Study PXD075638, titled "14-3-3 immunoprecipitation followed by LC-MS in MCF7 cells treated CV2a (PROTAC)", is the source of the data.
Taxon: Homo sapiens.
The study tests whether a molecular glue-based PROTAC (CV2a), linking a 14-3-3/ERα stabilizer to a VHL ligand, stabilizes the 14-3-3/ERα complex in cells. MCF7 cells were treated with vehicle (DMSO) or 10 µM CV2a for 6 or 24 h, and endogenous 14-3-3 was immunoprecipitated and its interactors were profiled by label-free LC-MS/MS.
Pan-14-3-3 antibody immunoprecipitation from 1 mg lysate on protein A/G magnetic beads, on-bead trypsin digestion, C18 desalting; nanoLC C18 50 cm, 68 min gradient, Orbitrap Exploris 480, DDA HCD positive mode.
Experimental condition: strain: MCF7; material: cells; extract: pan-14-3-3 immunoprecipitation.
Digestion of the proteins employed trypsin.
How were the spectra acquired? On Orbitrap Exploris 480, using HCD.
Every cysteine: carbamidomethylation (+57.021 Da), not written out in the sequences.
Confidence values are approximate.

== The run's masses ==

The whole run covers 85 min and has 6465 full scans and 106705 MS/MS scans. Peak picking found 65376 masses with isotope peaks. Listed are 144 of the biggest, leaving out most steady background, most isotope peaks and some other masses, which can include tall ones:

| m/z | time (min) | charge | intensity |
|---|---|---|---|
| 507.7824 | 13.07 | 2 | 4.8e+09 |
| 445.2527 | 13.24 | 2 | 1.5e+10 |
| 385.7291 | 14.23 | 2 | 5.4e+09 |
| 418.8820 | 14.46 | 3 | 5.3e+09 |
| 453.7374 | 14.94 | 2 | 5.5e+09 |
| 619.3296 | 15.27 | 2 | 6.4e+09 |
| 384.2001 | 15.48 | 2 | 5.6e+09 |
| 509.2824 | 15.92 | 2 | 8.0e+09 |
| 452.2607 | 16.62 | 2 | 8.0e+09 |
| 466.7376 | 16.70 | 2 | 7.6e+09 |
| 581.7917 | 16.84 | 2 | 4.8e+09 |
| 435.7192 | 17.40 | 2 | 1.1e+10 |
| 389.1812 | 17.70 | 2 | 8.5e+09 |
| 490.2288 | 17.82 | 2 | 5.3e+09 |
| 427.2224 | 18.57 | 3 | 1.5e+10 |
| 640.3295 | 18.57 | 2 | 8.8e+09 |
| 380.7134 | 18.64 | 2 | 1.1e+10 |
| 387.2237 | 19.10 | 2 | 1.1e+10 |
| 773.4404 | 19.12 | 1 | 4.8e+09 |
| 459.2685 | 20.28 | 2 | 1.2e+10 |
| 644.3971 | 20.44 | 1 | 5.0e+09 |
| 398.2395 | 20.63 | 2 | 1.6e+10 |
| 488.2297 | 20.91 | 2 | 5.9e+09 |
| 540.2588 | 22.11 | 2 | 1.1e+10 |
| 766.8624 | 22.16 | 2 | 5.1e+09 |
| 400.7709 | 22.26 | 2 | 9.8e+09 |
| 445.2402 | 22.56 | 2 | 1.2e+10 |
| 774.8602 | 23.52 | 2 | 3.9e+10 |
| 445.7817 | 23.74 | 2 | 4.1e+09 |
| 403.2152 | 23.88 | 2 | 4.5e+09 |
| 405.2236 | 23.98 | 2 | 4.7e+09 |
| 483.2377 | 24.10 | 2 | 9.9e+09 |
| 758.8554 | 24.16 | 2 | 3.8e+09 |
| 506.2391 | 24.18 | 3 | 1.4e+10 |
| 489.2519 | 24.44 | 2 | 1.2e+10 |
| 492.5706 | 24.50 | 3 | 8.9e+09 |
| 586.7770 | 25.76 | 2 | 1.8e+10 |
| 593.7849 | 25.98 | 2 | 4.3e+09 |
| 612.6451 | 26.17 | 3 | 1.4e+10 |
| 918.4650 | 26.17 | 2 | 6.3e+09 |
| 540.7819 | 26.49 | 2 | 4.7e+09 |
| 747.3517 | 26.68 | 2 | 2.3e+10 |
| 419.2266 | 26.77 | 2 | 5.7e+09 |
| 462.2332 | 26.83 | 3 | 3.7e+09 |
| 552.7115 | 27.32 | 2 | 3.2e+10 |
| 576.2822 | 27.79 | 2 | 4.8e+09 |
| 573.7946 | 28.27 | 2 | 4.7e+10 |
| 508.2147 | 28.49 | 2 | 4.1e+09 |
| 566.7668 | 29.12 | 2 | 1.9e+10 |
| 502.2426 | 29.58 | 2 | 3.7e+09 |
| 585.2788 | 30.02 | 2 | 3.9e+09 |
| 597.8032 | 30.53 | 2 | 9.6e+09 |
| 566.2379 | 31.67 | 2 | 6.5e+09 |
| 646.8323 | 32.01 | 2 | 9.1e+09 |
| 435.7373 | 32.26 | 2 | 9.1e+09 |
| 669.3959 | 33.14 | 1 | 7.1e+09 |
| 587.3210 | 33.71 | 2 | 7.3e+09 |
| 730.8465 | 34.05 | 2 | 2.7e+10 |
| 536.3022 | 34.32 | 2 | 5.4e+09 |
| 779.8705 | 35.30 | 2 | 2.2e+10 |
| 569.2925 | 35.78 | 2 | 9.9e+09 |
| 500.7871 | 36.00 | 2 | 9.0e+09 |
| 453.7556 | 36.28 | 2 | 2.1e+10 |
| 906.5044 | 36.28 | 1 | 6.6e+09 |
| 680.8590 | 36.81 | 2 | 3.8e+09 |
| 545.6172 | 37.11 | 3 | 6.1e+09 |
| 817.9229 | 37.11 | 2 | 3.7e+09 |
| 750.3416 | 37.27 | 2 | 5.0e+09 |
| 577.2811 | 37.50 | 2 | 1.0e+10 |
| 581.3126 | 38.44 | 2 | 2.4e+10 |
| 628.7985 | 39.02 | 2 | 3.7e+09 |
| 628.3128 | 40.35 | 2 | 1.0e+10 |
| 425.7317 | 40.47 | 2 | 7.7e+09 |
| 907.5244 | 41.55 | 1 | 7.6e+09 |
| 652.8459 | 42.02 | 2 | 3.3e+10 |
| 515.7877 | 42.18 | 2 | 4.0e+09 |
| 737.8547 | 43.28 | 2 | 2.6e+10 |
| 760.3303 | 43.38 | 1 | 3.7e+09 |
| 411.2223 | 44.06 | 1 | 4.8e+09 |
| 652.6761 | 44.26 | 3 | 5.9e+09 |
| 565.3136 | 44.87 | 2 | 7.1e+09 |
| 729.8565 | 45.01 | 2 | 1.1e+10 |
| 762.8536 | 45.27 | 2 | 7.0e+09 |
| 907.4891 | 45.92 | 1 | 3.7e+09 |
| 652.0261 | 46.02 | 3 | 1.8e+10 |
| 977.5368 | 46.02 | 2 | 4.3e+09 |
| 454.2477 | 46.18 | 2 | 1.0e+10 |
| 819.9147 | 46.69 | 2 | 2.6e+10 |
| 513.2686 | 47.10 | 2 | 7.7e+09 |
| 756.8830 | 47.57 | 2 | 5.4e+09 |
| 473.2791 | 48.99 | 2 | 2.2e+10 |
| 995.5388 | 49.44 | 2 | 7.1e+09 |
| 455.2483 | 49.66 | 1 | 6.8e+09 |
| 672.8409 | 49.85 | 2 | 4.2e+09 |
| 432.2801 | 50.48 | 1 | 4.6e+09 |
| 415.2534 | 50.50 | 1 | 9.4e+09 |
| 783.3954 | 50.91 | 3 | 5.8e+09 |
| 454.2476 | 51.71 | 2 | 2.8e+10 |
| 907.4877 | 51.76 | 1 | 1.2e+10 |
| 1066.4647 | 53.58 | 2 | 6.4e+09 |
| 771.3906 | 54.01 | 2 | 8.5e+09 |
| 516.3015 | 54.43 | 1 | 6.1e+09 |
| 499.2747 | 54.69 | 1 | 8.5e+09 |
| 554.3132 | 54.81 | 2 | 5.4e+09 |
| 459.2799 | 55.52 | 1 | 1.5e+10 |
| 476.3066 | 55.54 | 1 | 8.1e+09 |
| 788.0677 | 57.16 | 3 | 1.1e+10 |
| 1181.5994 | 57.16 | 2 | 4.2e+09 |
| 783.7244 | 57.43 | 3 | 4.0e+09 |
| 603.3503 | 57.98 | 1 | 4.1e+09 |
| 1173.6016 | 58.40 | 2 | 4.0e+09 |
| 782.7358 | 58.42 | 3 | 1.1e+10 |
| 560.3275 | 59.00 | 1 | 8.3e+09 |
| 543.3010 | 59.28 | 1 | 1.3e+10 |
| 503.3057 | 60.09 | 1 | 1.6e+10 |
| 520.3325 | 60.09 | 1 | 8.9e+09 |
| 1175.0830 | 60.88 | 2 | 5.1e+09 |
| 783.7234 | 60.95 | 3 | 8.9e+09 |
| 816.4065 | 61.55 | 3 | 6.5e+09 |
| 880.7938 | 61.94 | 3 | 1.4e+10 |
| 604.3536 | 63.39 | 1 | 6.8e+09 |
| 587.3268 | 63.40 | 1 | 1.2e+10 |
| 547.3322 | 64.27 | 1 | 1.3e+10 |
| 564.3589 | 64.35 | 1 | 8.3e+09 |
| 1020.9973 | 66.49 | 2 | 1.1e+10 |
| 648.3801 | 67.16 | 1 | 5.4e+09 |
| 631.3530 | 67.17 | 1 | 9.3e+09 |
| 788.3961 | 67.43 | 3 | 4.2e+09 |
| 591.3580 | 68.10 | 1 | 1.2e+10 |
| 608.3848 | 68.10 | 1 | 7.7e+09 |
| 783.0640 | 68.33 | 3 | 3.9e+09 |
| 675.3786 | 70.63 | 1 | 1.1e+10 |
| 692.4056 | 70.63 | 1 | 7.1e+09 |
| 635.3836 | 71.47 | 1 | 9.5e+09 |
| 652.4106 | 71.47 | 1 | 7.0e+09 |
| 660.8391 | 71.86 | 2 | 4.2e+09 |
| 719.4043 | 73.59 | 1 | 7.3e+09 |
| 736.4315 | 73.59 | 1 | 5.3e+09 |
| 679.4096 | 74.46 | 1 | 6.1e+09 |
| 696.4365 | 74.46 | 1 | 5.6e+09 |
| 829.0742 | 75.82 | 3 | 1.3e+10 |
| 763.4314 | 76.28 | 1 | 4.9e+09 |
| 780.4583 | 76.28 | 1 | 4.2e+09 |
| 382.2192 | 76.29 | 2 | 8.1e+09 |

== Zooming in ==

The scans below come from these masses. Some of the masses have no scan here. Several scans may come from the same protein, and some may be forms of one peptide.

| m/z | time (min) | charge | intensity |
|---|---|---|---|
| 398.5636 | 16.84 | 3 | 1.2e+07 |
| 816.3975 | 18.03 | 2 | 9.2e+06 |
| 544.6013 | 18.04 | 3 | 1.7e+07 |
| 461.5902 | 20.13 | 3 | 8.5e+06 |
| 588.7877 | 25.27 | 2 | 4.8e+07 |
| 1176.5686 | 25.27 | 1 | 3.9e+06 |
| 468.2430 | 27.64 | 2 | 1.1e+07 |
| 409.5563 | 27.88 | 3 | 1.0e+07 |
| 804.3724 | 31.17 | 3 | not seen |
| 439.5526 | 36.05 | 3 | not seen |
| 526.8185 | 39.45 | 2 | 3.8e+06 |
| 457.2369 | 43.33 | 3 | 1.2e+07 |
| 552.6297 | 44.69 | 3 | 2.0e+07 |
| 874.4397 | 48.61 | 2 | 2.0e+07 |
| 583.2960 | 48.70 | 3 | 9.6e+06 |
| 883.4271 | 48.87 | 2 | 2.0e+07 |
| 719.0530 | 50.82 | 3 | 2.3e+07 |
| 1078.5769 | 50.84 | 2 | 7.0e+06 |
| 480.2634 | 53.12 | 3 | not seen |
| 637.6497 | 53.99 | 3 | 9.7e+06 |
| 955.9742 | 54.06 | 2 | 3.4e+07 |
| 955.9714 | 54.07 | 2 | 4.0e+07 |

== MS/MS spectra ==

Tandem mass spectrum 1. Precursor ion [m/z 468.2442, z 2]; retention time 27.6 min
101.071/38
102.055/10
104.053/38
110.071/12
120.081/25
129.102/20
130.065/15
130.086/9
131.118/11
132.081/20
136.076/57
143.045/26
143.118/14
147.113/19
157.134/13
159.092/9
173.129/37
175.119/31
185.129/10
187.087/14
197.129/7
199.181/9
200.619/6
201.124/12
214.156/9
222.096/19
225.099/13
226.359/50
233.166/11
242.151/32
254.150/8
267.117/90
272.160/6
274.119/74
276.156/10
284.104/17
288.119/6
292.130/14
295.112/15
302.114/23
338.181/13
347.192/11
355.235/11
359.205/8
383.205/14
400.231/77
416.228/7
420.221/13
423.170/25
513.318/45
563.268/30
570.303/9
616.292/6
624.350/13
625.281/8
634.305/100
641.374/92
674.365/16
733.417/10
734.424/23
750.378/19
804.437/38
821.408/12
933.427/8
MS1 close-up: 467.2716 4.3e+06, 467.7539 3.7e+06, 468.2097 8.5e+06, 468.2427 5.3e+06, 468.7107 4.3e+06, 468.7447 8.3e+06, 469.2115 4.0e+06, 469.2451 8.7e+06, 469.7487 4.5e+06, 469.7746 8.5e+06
Sequences that fit:
#1 MYQIPQR | very strong
Source protein: Isoform 3 of Kinesin-like protein KIF1B (KIF1B, O60333-3)
Matched peaks: 641.374 y5+; 267.117 a2+; 400.231 y3+; 136.076 immonium Y; 513.318 y4+; 101.071 immonium Q; 804.437 y6+; 104.053 immonium M; 175.119 y1+; 423.170 b3+; 295.112 b2+; 383.205 y3-NH3+; 624.350 y5-NH3+

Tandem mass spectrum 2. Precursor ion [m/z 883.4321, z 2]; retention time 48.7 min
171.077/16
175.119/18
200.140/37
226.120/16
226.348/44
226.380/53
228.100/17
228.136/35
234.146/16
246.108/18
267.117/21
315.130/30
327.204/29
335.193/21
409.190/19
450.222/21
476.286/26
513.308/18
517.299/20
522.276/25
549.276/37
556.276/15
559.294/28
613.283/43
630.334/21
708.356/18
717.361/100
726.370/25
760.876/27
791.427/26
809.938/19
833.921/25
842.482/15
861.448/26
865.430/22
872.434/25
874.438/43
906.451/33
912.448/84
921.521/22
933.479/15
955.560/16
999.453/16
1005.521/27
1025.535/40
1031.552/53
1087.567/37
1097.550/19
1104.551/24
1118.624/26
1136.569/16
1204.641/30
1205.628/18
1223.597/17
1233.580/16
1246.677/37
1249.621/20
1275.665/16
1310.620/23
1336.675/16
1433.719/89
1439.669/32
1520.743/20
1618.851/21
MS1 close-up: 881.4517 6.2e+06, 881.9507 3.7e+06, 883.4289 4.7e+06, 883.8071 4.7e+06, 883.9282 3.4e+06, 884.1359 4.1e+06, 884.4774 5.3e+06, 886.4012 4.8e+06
Sequences that fit:
#1 NLVESSMVN[+0.9840]GGLTSQTK | very strong
Source protein: Protein spire homolog 1 (SPIRE1, Q08AE8)
Matched peaks: 874.438 p-H2O++; 613.283 b6-NH3+; 200.140 a2+; 228.136 b2+; 906.451 y9+; 1439.669 y14+; 327.204 b3+; 760.876 y15-H2O++; 1005.521 y10+; 791.427 y8+; 1310.620 y13+; 1520.743 y15-H2O+; 1223.597 y12+; 1136.569 y11+

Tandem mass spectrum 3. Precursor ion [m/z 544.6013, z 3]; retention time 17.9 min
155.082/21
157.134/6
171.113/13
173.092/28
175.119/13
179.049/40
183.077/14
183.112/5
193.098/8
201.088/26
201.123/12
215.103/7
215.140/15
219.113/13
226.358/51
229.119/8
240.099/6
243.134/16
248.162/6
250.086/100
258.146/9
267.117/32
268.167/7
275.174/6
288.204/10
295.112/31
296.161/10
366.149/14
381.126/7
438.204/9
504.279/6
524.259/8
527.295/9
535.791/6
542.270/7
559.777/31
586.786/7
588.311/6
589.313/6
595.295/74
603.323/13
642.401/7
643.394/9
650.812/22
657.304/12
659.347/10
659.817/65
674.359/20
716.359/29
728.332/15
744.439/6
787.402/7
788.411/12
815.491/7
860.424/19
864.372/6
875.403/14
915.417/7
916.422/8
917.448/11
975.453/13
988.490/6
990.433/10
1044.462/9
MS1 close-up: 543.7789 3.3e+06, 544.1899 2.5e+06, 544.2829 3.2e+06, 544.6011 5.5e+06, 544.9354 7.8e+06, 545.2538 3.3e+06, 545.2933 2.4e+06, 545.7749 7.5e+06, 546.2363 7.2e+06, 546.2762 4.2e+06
Sequences that fit:
#1 EALEAAEREETQQK | very strong
Source protein: Homer protein homolog 3 (HOMER3, Q9NSC5)
Matched peaks: 595.295 y10++; 659.817 y11++; 559.777 y9++; 716.359 y12++; 173.092 a2+; 201.088 b2+; 650.812 y11-H2O++; 183.077 b2-H2O+; 296.161 b3-H2O+; 258.146 y2-NH3+; 524.259 y8++; 586.786 y10-NH3++; 275.174 y2+; 504.279 y4+

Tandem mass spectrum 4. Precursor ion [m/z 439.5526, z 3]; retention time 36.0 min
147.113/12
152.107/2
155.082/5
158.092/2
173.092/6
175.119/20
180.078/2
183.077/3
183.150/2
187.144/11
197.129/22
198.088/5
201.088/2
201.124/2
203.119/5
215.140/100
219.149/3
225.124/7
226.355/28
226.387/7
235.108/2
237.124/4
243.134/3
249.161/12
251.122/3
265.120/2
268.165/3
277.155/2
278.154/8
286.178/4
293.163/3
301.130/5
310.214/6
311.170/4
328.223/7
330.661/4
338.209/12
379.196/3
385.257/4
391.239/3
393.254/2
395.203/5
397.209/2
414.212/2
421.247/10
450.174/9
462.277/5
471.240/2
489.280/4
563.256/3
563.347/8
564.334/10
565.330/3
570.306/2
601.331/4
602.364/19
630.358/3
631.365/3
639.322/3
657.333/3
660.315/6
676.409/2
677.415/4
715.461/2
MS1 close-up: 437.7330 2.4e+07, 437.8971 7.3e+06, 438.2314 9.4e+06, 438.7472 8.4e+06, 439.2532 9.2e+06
Sequences that fit:
#1 YHLGVSPLCDR | strong
Source protein: High affinity 3',5'-cyclic-AMP phosphodiesterase 7A (PDE7A, Q13946)
Matched peaks: 175.119 y1+; 450.174 y3+; 660.315 y5+; 301.130 b2+; 330.661 y5++; 639.322 b6-H2O+; 563.256 y4+; 657.333 b6+; 570.306 b5+; 158.092 y1-NH3+; 414.212 b3+; 471.240 b4+

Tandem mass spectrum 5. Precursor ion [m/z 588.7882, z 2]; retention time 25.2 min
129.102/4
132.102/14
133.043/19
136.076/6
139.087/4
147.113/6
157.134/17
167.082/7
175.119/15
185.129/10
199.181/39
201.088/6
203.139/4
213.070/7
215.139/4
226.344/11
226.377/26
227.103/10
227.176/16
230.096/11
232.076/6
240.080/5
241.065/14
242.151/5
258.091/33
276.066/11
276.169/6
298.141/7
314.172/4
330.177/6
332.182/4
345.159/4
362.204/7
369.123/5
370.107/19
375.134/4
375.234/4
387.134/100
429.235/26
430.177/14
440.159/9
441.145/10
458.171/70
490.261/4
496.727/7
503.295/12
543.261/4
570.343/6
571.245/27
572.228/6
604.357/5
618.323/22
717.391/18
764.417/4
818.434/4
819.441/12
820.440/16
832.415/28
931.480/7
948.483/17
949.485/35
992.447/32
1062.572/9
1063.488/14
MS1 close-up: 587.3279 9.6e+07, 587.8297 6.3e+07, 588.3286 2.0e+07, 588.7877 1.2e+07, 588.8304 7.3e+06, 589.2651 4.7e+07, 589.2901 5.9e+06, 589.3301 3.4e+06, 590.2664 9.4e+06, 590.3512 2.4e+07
Sequences that fit:
#1 LACDVDQVTR | very strong
Source protein: DNA-dependent protein kinase catalytic subunit (PRKDC, P78527)
Matched peaks: 992.447 y8+; 832.415 y7+; 618.323 y5+; 133.043 immonium C(cam); 717.391 y6+; 157.134 a2+; 175.119 y1+; 1063.488 y9+; 503.295 y4+; 185.129 b2+; 496.727 y8++; 276.169 y2+; 375.234 y3+; 345.159 b3+; 375.134 internal CDV

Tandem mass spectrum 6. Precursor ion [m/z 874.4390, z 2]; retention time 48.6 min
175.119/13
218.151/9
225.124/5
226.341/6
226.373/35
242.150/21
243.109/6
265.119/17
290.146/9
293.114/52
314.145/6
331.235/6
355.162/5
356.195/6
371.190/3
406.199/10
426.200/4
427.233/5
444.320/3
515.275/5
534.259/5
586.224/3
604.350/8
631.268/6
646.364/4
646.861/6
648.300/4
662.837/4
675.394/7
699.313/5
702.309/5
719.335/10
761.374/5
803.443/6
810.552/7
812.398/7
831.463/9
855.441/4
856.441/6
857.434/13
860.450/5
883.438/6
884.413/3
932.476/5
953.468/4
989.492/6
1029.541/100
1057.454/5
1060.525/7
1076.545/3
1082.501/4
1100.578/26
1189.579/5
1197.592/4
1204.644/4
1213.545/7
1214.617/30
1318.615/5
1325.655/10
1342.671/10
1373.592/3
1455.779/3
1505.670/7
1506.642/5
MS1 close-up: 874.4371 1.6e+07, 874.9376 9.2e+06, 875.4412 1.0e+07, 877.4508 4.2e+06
Sequences that fit:
#1 YEIQNAPEQACLLAK | very strong
Source protein: 14-3-3 protein eta (YWHAH, Q04917)
Matched peaks: 1029.541 y9+; 293.114 b2+; 1214.617 y11+; 1100.578 y10+; 242.150 internal IQ; 265.119 a2+; 1342.671 y12+; 719.335 b6+; 1325.655 y12-NH3+; 406.199 b3+; 218.151 y2+; 604.350 y5+; 675.394 y6+; 631.268 b5-NH3+; 356.195 internal IQN; 314.145 internal QNA; 243.109 internal QN; 331.235 y3+; 803.443 y7+; 699.313 internal PEQACL; 534.259 b4+; 427.233 internal IQNA; 515.275 y9++; 702.309 b6-NH3+; 355.162 internal PEQ; 1197.592 y11-NH3+; 662.837 y12-H2O++; 426.200 internal APEQ; 648.300 b5+; 1455.779 y13+; 444.320 y4+

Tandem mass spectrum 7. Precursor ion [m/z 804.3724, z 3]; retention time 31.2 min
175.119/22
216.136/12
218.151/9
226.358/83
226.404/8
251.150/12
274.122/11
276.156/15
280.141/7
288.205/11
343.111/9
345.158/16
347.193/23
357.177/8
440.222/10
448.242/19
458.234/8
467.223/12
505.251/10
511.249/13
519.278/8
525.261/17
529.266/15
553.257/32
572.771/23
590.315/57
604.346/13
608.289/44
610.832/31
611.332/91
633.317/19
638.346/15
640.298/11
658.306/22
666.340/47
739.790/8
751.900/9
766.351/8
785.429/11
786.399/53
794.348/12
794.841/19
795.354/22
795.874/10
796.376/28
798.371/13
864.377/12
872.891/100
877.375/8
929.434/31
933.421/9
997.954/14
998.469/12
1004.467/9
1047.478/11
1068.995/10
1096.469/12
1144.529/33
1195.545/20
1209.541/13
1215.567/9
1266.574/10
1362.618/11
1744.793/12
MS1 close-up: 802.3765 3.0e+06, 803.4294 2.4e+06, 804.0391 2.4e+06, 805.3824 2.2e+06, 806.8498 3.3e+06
Sequences that fit:
#1 LCAAHLPTESDAPNHYQAVCR selected as M+1 | very strong
Source protein: Protein spire homolog 1 (SPIRE1, Q08AE8)
Matched peaks: 872.891 y15++; 666.340 b6+; 608.289 y10++; 1144.529 y9+; 553.257 b5+; 929.434 y16++; 796.376 y6+; 572.771 y9++; 175.119 y1+; 1195.545 b11+; 633.317 y5+; 525.261 a5+; 345.158 b3+; 638.346 a6+; 997.954 y17++; 798.371 p-NH3+++; 251.150 internal HL; 1744.793 y15+; 467.223 y7++; 864.377 y15-NH3++; 274.122 b2+; 1047.478 y8+; 1266.574 b12+; 1068.995 y19++; 505.251 y4+; 1215.567 y10+; 933.421 y7+; 766.351 y20+++; 280.141 internal AAH

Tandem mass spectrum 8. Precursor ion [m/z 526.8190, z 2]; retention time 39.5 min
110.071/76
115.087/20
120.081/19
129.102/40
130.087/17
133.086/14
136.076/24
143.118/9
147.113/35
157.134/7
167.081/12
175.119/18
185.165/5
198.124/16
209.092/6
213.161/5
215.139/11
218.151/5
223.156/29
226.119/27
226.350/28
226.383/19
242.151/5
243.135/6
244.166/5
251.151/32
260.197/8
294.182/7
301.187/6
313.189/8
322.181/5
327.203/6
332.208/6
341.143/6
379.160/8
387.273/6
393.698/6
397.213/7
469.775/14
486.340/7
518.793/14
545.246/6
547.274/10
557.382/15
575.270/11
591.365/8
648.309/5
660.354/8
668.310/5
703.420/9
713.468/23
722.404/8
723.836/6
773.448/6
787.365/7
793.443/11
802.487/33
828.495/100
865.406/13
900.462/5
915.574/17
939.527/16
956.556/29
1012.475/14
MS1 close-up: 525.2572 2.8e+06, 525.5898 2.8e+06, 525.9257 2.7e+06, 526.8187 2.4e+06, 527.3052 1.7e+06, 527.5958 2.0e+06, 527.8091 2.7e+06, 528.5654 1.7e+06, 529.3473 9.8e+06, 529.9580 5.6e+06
Sequences that fit:
#1 HLVLQMALK | very strong
Source protein: High affinity 3',5'-cyclic-AMP phosphodiesterase 7A (PDE7A, Q13946)
Matched peaks: 110.071 immonium H; 129.102 y1-H2O+; 147.113 y1+; 802.487 y7+; 251.151 b2+; 223.156 a2+; 130.087 y1-NH3+; 915.574 y8+; 793.443 b7+; 703.420 y6+; 722.404 b6+; 591.365 b5+; 260.197 y2+; 332.208 b3-H2O+

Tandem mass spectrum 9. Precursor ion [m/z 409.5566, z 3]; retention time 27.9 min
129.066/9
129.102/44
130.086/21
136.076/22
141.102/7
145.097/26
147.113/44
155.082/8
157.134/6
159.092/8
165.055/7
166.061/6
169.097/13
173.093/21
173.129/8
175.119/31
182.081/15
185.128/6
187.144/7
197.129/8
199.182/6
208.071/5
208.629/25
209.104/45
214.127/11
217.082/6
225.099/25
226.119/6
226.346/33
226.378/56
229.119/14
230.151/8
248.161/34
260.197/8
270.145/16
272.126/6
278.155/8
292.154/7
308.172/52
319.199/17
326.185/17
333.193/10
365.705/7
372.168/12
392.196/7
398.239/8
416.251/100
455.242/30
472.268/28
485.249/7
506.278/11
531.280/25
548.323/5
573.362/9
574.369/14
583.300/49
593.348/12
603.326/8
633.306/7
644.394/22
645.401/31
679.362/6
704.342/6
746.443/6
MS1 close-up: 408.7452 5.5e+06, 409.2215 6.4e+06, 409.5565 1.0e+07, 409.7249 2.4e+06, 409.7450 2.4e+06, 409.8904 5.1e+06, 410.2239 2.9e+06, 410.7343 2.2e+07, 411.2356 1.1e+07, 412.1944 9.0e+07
Sequences that fit:
#1 AHVFQIDPATK | very strong
Source protein: Homer protein homolog 3 (HOMER3, Q9NSC5)
Matched peaks: 416.251 y4+; 308.172 b3+; 583.300 b5+; 209.104 b2+; 129.102 y1-H2O+; 147.113 y1+; 248.161 y2+; 455.242 b4+; 145.097 internal AT-CO; 208.629 y4++; 531.280 y5+; 130.086 y1-NH3+; 173.093 internal AT; 319.199 y3+; 270.145 internal PAT; 229.119 internal ID; 169.097 internal PA; 155.082 internal AT-H2O; 230.151 y2-H2O+; 398.239 y4-H2O+; 292.154 b5++; 141.102 internal PA-CO; 679.362 b6-NH3+

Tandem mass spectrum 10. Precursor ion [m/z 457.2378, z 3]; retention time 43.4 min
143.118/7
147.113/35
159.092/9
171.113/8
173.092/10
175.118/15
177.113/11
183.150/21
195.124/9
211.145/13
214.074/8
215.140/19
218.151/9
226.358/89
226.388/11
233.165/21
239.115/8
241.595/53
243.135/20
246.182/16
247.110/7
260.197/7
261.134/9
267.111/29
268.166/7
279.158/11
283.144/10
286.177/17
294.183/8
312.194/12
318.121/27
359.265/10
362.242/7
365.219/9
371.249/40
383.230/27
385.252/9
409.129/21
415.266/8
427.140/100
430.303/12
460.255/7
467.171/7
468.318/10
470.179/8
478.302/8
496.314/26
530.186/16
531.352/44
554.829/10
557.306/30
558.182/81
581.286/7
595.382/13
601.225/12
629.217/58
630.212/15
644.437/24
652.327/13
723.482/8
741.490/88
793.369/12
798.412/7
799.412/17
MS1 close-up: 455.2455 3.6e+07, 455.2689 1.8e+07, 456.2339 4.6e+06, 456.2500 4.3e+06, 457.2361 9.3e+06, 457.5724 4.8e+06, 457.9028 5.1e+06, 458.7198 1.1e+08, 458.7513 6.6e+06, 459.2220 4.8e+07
Sequences that fit:
#1 HECMAPLTALVK | very strong
Source protein: DNA-dependent protein kinase catalytic subunit (PRKDC, P78527)
Matched peaks: 427.140 b3+; 741.490 y7+; 558.182 b4+; 629.217 b5+; 531.352 y5+; 371.249 y7++; 147.113 y1+; 267.111 b2+; 383.230 internal APLT; 496.314 internal PLTAL; 644.437 y6+; 183.150 internal PL-CO; 409.129 b3-H2O+; 215.140 internal LT; 286.177 internal LTA; 246.182 y2+; 530.186 a4+; 211.145 internal PL; 595.382 internal PLTALV; 312.194 internal PLT; 601.225 a5+; 430.303 y4+; 173.092 internal TA; 359.265 y3+; 214.074 b3++; 294.183 internal PLT-H2O; 723.482 y7-H2O+; 239.115 a2+; 268.166 internal LTA-H2O; 362.242 y7-H2O++

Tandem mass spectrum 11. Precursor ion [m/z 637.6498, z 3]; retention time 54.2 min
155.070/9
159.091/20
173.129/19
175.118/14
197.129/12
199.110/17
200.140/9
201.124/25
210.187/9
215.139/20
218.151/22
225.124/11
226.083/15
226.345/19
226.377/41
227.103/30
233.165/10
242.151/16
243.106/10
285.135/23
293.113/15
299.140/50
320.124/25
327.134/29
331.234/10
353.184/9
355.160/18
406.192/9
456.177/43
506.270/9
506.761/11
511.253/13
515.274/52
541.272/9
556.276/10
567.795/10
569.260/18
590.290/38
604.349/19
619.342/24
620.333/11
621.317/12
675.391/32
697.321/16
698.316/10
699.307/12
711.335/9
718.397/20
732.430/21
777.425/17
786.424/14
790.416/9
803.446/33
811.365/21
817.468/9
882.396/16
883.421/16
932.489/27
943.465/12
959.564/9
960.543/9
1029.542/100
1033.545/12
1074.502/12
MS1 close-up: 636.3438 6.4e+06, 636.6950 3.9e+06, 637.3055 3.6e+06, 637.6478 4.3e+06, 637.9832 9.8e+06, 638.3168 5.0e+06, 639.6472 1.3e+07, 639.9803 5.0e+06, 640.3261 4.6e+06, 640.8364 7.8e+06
Compared with scan 6, the neutral mass is about 163.06 Da heavier. The peaks in common include that scan's y2+, y3+, y5+, y6+, y7+, y9+ and y9++. Shifted by that mass: scan 6's b2+ to 456.177 (b3+ here), b3+ to 569.260 (b4+ here), b4+ to 697.321 (b5+ here), b5+ to 811.365 (b6+ here), b6+ to 882.396 (b7+ here).
Sequences that fit:
#1 YYEIQNAPEQACLLAK | very strong
Source protein: 14-3-3 protein eta (YWHAH, Q04917)
Matched peaks: 1029.542 y9+; 515.274 y9++; 299.140 a2+; 456.177 b3+; 803.446 y7+; 675.391 y6+; 227.103 internal PE; 327.134 b2+; 932.489 y8+; 201.124 y2-NH3+; 218.151 y2+; 811.365 b6+; 604.349 y5+; 569.260 b4+; 355.160 internal PEQ; 199.110 internal PE-CO; 882.396 b7+; 697.321 b5+; 242.151 internal IQ; 293.113 internal YE; 786.424 y7-NH3+; 506.761 y9-NH3++; 331.234 y3+; 200.140 y2-H2O+; 506.270 y9-H2O++

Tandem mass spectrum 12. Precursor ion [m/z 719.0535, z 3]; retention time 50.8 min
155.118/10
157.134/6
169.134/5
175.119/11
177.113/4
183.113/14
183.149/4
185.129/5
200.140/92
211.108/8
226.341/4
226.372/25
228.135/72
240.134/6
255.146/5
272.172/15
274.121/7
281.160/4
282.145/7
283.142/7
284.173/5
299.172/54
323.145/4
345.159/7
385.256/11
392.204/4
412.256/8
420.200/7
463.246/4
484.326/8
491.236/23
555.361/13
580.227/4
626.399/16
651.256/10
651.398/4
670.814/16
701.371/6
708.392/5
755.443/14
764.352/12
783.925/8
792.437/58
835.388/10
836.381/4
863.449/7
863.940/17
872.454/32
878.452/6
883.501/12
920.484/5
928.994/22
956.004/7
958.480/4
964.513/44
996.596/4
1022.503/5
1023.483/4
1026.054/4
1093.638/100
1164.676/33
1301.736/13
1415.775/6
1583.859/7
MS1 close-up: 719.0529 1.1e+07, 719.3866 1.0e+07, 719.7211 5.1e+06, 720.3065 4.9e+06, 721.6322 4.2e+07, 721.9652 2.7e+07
Sequences that fit:
#1 NLALCPANHAPLQEAAVIPR | very strong
Source protein: Junction plakoglobin (JUP, P14923)
Matched peaks: 1093.638 y10+; 200.140 a2+; 228.135 b2+; 792.437 y15++; 299.172 b3+; 964.513 y18++; 1164.676 y11+; 872.454 y16++; 491.236 internal PANHA; 928.994 y17++; 863.940 y16-NH3++; 626.399 y6+; 272.172 y2+; 755.443 y7+; 555.361 y5+; 1301.736 y12+; 883.501 y8+; 175.119 y1+; 385.256 y3+; 211.108 b2-NH3+; 783.925 y15-NH3++; 412.256 b4+; 484.326 y4+; 1583.859 y15+; 345.159 internal ALC; 283.142 internal PAN; 956.004 y18-NH3++; 282.145 b3-NH3+; 420.200 internal PANH; 863.449 y16-H2O++; 274.121 internal LC; 157.134 internal LA-CO; 1415.775 y13+; 920.484 y17-NH3++; 255.146 y2-NH3+; 708.392 y13++; 185.129 internal LA; 323.145 internal ANH; 281.160 b3-H2O+

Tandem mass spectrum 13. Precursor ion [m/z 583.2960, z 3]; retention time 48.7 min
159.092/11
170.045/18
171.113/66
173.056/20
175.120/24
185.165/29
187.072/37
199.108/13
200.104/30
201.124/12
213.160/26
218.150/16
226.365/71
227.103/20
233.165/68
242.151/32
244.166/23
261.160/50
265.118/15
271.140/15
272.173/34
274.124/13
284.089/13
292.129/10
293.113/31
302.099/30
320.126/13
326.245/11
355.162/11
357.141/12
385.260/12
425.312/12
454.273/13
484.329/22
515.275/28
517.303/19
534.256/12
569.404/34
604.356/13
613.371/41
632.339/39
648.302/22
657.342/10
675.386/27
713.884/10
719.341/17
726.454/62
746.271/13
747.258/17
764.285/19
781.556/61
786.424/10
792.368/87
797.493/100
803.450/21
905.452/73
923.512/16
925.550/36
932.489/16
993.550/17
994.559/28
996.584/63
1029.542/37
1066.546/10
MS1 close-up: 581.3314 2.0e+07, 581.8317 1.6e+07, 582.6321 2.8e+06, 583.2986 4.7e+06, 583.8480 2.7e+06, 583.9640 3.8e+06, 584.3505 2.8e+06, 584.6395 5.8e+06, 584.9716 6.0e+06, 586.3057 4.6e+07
The same neutral mass as scan 6, in a different charge state and at about the same time. The peaks in common include scan 6's b5+, b6+, y2+, y5+, y6+, y7+, y9+ and y9++.
Sequences that fit:
#1 YEIQNAPEQACLLAK | very strong
Source protein: 14-3-3 protein eta (YWHAH, Q04917)
Matched peaks: 1029.542 y9+; 293.113 b2+; 515.275 y9++; 675.386 y6+; 648.302 b5+; 803.450 y7+; 719.341 b6+; 218.150 y2+; 932.489 y8+; 265.118 a2+; 604.356 y5+; 534.256 b4+; 201.124 y2-NH3+; 786.424 y7-NH3+

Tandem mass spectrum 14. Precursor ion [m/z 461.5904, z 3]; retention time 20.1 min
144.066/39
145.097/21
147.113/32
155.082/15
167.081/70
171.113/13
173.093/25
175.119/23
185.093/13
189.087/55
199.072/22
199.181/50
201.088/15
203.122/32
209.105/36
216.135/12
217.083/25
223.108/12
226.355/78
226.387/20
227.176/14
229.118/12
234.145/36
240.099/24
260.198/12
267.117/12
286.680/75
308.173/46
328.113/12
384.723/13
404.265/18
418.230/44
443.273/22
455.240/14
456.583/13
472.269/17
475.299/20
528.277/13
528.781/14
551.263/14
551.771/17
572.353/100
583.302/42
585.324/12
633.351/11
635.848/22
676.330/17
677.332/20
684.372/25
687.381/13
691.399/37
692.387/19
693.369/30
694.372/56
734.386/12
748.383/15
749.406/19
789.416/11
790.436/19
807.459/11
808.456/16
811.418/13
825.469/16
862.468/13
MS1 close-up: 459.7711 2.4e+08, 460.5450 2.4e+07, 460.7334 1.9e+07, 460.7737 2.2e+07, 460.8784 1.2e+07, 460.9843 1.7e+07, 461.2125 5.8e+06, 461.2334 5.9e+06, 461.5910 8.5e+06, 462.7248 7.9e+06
Against scan 9, this peptide measures about 156.10 Da heavier. Recurring here: scan 9's b2+, b3+, b4+ and b5+. Moved by the same mass, divided by the ion's charge: scan 9's y2+ to 404.265 (y3+ here), y3+ to 475.299 (y4+ here), y4+ to 572.353 (y5+ here), y4++ to 286.680 (y5++ here), y5+ to 687.381 (y6+ here).
Sequences that fit:
#1 AHVFQIDPATKR | very strong
Source protein: Homer protein homolog 3 (HOMER3, Q9NSC5)
Matched peaks: 572.353 y5+; 286.680 y5++; 308.173 b3+; 583.302 b5+; 209.105 b2+; 175.119 y1+; 475.299 y4+; 404.265 y3+; 455.240 b4+; 687.381 y6+; 811.418 b7+

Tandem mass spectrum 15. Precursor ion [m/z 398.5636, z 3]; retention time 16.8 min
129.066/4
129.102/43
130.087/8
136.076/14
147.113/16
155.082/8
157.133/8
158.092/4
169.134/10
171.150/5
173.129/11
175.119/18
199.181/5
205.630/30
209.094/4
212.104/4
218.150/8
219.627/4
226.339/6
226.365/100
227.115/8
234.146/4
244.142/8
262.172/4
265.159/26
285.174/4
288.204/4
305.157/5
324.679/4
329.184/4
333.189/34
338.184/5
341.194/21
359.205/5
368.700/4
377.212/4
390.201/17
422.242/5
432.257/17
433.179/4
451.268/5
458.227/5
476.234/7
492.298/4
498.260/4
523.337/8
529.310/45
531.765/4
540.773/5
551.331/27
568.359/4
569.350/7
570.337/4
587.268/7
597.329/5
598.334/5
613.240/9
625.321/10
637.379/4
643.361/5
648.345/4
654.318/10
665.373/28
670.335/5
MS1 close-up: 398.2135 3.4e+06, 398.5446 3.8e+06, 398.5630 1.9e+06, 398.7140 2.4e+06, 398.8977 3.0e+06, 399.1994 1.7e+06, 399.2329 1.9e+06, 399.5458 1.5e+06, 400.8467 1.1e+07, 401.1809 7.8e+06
Sequences that fit:
#1 SRPPLNPVSAR | very strong
Source protein: Protein spire homolog 1 (SPIRE1, Q08AE8)
Matched peaks: 529.310 y5+; 333.189 y3+; 665.373 b6+; 551.331 b5+; 265.159 y5++; 341.194 b3+; 175.119 y1+; 432.257 y4+; 244.142 b2+; 523.337 a5+; 227.115 b2-NH3+; 422.242 b8-H2O++; 637.379 a6+; 158.092 y1-NH3+; 219.627 b4++; 324.679 b6-NH3++; 648.345 b6-NH3+

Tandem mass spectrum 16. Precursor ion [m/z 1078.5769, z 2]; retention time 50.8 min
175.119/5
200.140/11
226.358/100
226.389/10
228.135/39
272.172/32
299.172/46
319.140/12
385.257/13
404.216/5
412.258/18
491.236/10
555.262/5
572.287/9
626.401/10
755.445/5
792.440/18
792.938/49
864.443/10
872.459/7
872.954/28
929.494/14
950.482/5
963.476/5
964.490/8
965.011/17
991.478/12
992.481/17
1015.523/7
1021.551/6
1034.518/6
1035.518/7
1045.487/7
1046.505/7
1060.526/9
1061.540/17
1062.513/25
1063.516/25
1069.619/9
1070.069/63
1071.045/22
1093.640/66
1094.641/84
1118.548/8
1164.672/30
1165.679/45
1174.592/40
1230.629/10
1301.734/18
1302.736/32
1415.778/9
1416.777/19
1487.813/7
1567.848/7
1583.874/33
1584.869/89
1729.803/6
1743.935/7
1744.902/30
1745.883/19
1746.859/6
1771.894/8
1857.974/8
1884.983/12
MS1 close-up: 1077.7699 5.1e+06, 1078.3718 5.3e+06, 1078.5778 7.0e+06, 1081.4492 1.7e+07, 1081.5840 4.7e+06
Against scan 12, the neutral mass is about 1.00 Da heavier. Shared peaks include that scan's y1+, y2+, y3+, y6+, y7+, y10+, y11+ and y12+. Moved by the same mass, divided by the ion's charge: that scan's y13+ to 1416.777, y15+ to 1584.869, y15++ to 792.938, y16++ to 872.954, y17++ to 929.494.
Sequences that fit:
#1 NLALCPAN[+0.9840]HAPLQEAAVIPR | moderate
#2 NLALCPANHAPLQ[+0.9840]EAAVIPR | very weak
Source protein: Junction plakoglobin (JUP, P14923)
Matched peaks for the first candidate: 1584.869 y15+; 1094.641 y10+ isotope; 1093.640 y10+; 1070.069 p-NH3++; 792.938 y15++; 299.172 b3+; 228.135 b2+; 272.172 y2+; 1164.672 y11+; 1744.902 y16+; 872.954 y16++; 1063.516 b10+; 1416.777 y13+; 412.258 b4+; 1301.734 y12+; 992.481 b9+; 965.011 y18++; 929.494 y17++; 385.257 y3+; 1884.983 b18+; 200.140 a2+; 864.443 y16-NH3++; 626.401 y6+; 572.287 b5+; 1771.894 b17+; 1857.974 y17+; 1567.848 y15-NH3+; 1487.813 y14+; 1045.487 b10-H2O+; 1021.551 y19++; 175.119 y1+; 555.262 b5-NH3+; 755.445 y7+

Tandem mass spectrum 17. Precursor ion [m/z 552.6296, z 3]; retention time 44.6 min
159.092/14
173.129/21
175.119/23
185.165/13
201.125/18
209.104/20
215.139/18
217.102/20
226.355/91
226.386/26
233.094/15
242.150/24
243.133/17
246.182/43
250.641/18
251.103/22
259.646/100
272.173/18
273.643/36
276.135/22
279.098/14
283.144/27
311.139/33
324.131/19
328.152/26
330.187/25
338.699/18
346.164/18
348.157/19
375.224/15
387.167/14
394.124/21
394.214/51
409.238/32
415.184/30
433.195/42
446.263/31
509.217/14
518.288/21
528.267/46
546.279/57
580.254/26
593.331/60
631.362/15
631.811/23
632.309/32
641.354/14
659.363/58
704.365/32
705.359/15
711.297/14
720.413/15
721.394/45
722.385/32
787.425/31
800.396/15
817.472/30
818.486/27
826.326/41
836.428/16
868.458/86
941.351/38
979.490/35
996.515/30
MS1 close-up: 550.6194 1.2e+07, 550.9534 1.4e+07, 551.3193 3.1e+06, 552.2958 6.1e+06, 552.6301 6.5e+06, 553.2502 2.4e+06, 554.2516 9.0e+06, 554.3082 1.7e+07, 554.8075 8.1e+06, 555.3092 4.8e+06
Sequences that fit: none found
Some peaks fit a peptide that may have been co-isolated: HAHSILQFQFAEVK, charge 3, m/z 552.29; its peaks: 209.104 b2+; 246.182 y2+; 346.164 b3+; 375.224 y3+; 433.195 b4+; 446.263 y4+; 546.279 b5+; 593.331 y5+; 659.363 b6+; 787.425 b7+; 868.458 y7+; 996.515 y8+

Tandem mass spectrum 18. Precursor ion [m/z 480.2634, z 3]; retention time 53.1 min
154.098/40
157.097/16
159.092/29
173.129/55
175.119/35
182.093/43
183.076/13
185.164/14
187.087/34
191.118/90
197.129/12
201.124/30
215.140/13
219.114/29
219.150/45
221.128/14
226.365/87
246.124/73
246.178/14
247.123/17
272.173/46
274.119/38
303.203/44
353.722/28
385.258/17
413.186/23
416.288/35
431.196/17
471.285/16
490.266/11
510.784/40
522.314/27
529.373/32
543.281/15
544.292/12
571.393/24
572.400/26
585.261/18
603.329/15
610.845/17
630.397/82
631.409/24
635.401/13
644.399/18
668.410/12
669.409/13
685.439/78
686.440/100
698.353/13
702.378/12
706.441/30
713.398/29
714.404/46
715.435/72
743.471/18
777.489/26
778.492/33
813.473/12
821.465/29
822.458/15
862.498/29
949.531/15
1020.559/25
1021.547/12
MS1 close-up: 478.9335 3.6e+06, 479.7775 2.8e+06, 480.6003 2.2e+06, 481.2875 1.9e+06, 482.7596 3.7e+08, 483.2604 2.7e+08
Sequences that fit:
#1 AFSIAQDALHIPR | very strong
Source protein: Calmin (CLMN, Q96JQ2)
Matched peaks: 191.118 a2+; 272.173 y2+; 510.784 y9++; 175.119 y1+; 706.441 y6+; 219.114 b2+; 821.465 y7+; 353.722 y6++; 522.314 y4+; 1020.559 y9+; 385.258 y3+; 610.845 y11++; 949.531 y8+; 635.401 y5+; 490.266 b5+

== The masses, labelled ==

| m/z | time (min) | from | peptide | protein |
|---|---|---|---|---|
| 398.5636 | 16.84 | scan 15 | SRPPLNPVSAR | SPIRE1 |
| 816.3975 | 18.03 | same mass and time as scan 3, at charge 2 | EALEAAEREETQQK | HOMER3 |
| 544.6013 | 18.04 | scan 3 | EALEAAEREETQQK | HOMER3 |
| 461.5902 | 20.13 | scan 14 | AHVFQIDPATKR | HOMER3 |
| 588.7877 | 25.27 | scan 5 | LACDVDQVTR | PRKDC |
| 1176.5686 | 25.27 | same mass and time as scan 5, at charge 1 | LACDVDQVTR | PRKDC |
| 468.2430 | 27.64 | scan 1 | MYQIPQR | KIF1B |
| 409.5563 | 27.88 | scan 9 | AHVFQIDPATK | HOMER3 |
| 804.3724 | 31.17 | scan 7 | LCAAHLPTESDAPNHYQAVCR selected as M+1 | SPIRE1 |
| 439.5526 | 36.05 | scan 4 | YHLGVSPLCDR | PDE7A |
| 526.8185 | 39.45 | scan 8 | HLVLQMALK | PDE7A |
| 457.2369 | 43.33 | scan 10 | HECMAPLTALVK | PRKDC |
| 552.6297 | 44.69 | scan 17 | unknown | - |
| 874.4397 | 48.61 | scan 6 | YEIQNAPEQACLLAK | YWHAH |
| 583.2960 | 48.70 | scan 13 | YEIQNAPEQACLLAK | YWHAH |
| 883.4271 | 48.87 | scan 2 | NLVESSMVN[+0.9840]GGLTSQTK | SPIRE1 |
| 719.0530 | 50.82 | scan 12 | NLALCPANHAPLQEAAVIPR | JUP |
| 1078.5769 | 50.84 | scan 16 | NLALCPAN[+0.9840]HAPLQEAAVIPR (site uncertain) | JUP |
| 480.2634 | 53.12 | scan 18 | AFSIAQDALHIPR | CLMN |
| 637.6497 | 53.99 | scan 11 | YYEIQNAPEQACLLAK | YWHAH |
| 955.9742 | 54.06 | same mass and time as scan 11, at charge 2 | YYEIQNAPEQACLLAK | YWHAH |
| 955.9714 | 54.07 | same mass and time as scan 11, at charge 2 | YYEIQNAPEQACLLAK | YWHAH |

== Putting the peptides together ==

- Scans 2, 7 and 15: 3 peptides of Protein spire homolog 1 (SPIRE1, Q08AE8). These scans cover residues 202-222, 347-357 and 420-436 of its 756 residues.
- Scans 3, 9 and 14: 3 peptides of Homer protein homolog 3 (HOMER3, Q9NSC5). These scans cover residues 14-25 and 283-296 of its 361 residues.
- Scans 4 and 8: 2 peptides of High affinity 3',5'-cyclic-AMP phosphodiesterase 7A (PDE7A, Q13946). These scans cover residues 351-359 and 394-404 of its 482 residues.
- Scans 5 and 10: 2 peptides of DNA-dependent protein kinase catalytic subunit (PRKDC, P78527). These scans cover residues 972-981 and 2091-2102 of its 4128 residues.
- Scans 6, 11 and 13: 2 peptides of 14-3-3 protein eta (YWHAH, Q04917). These scans cover residues 183-198 of its 246 residues.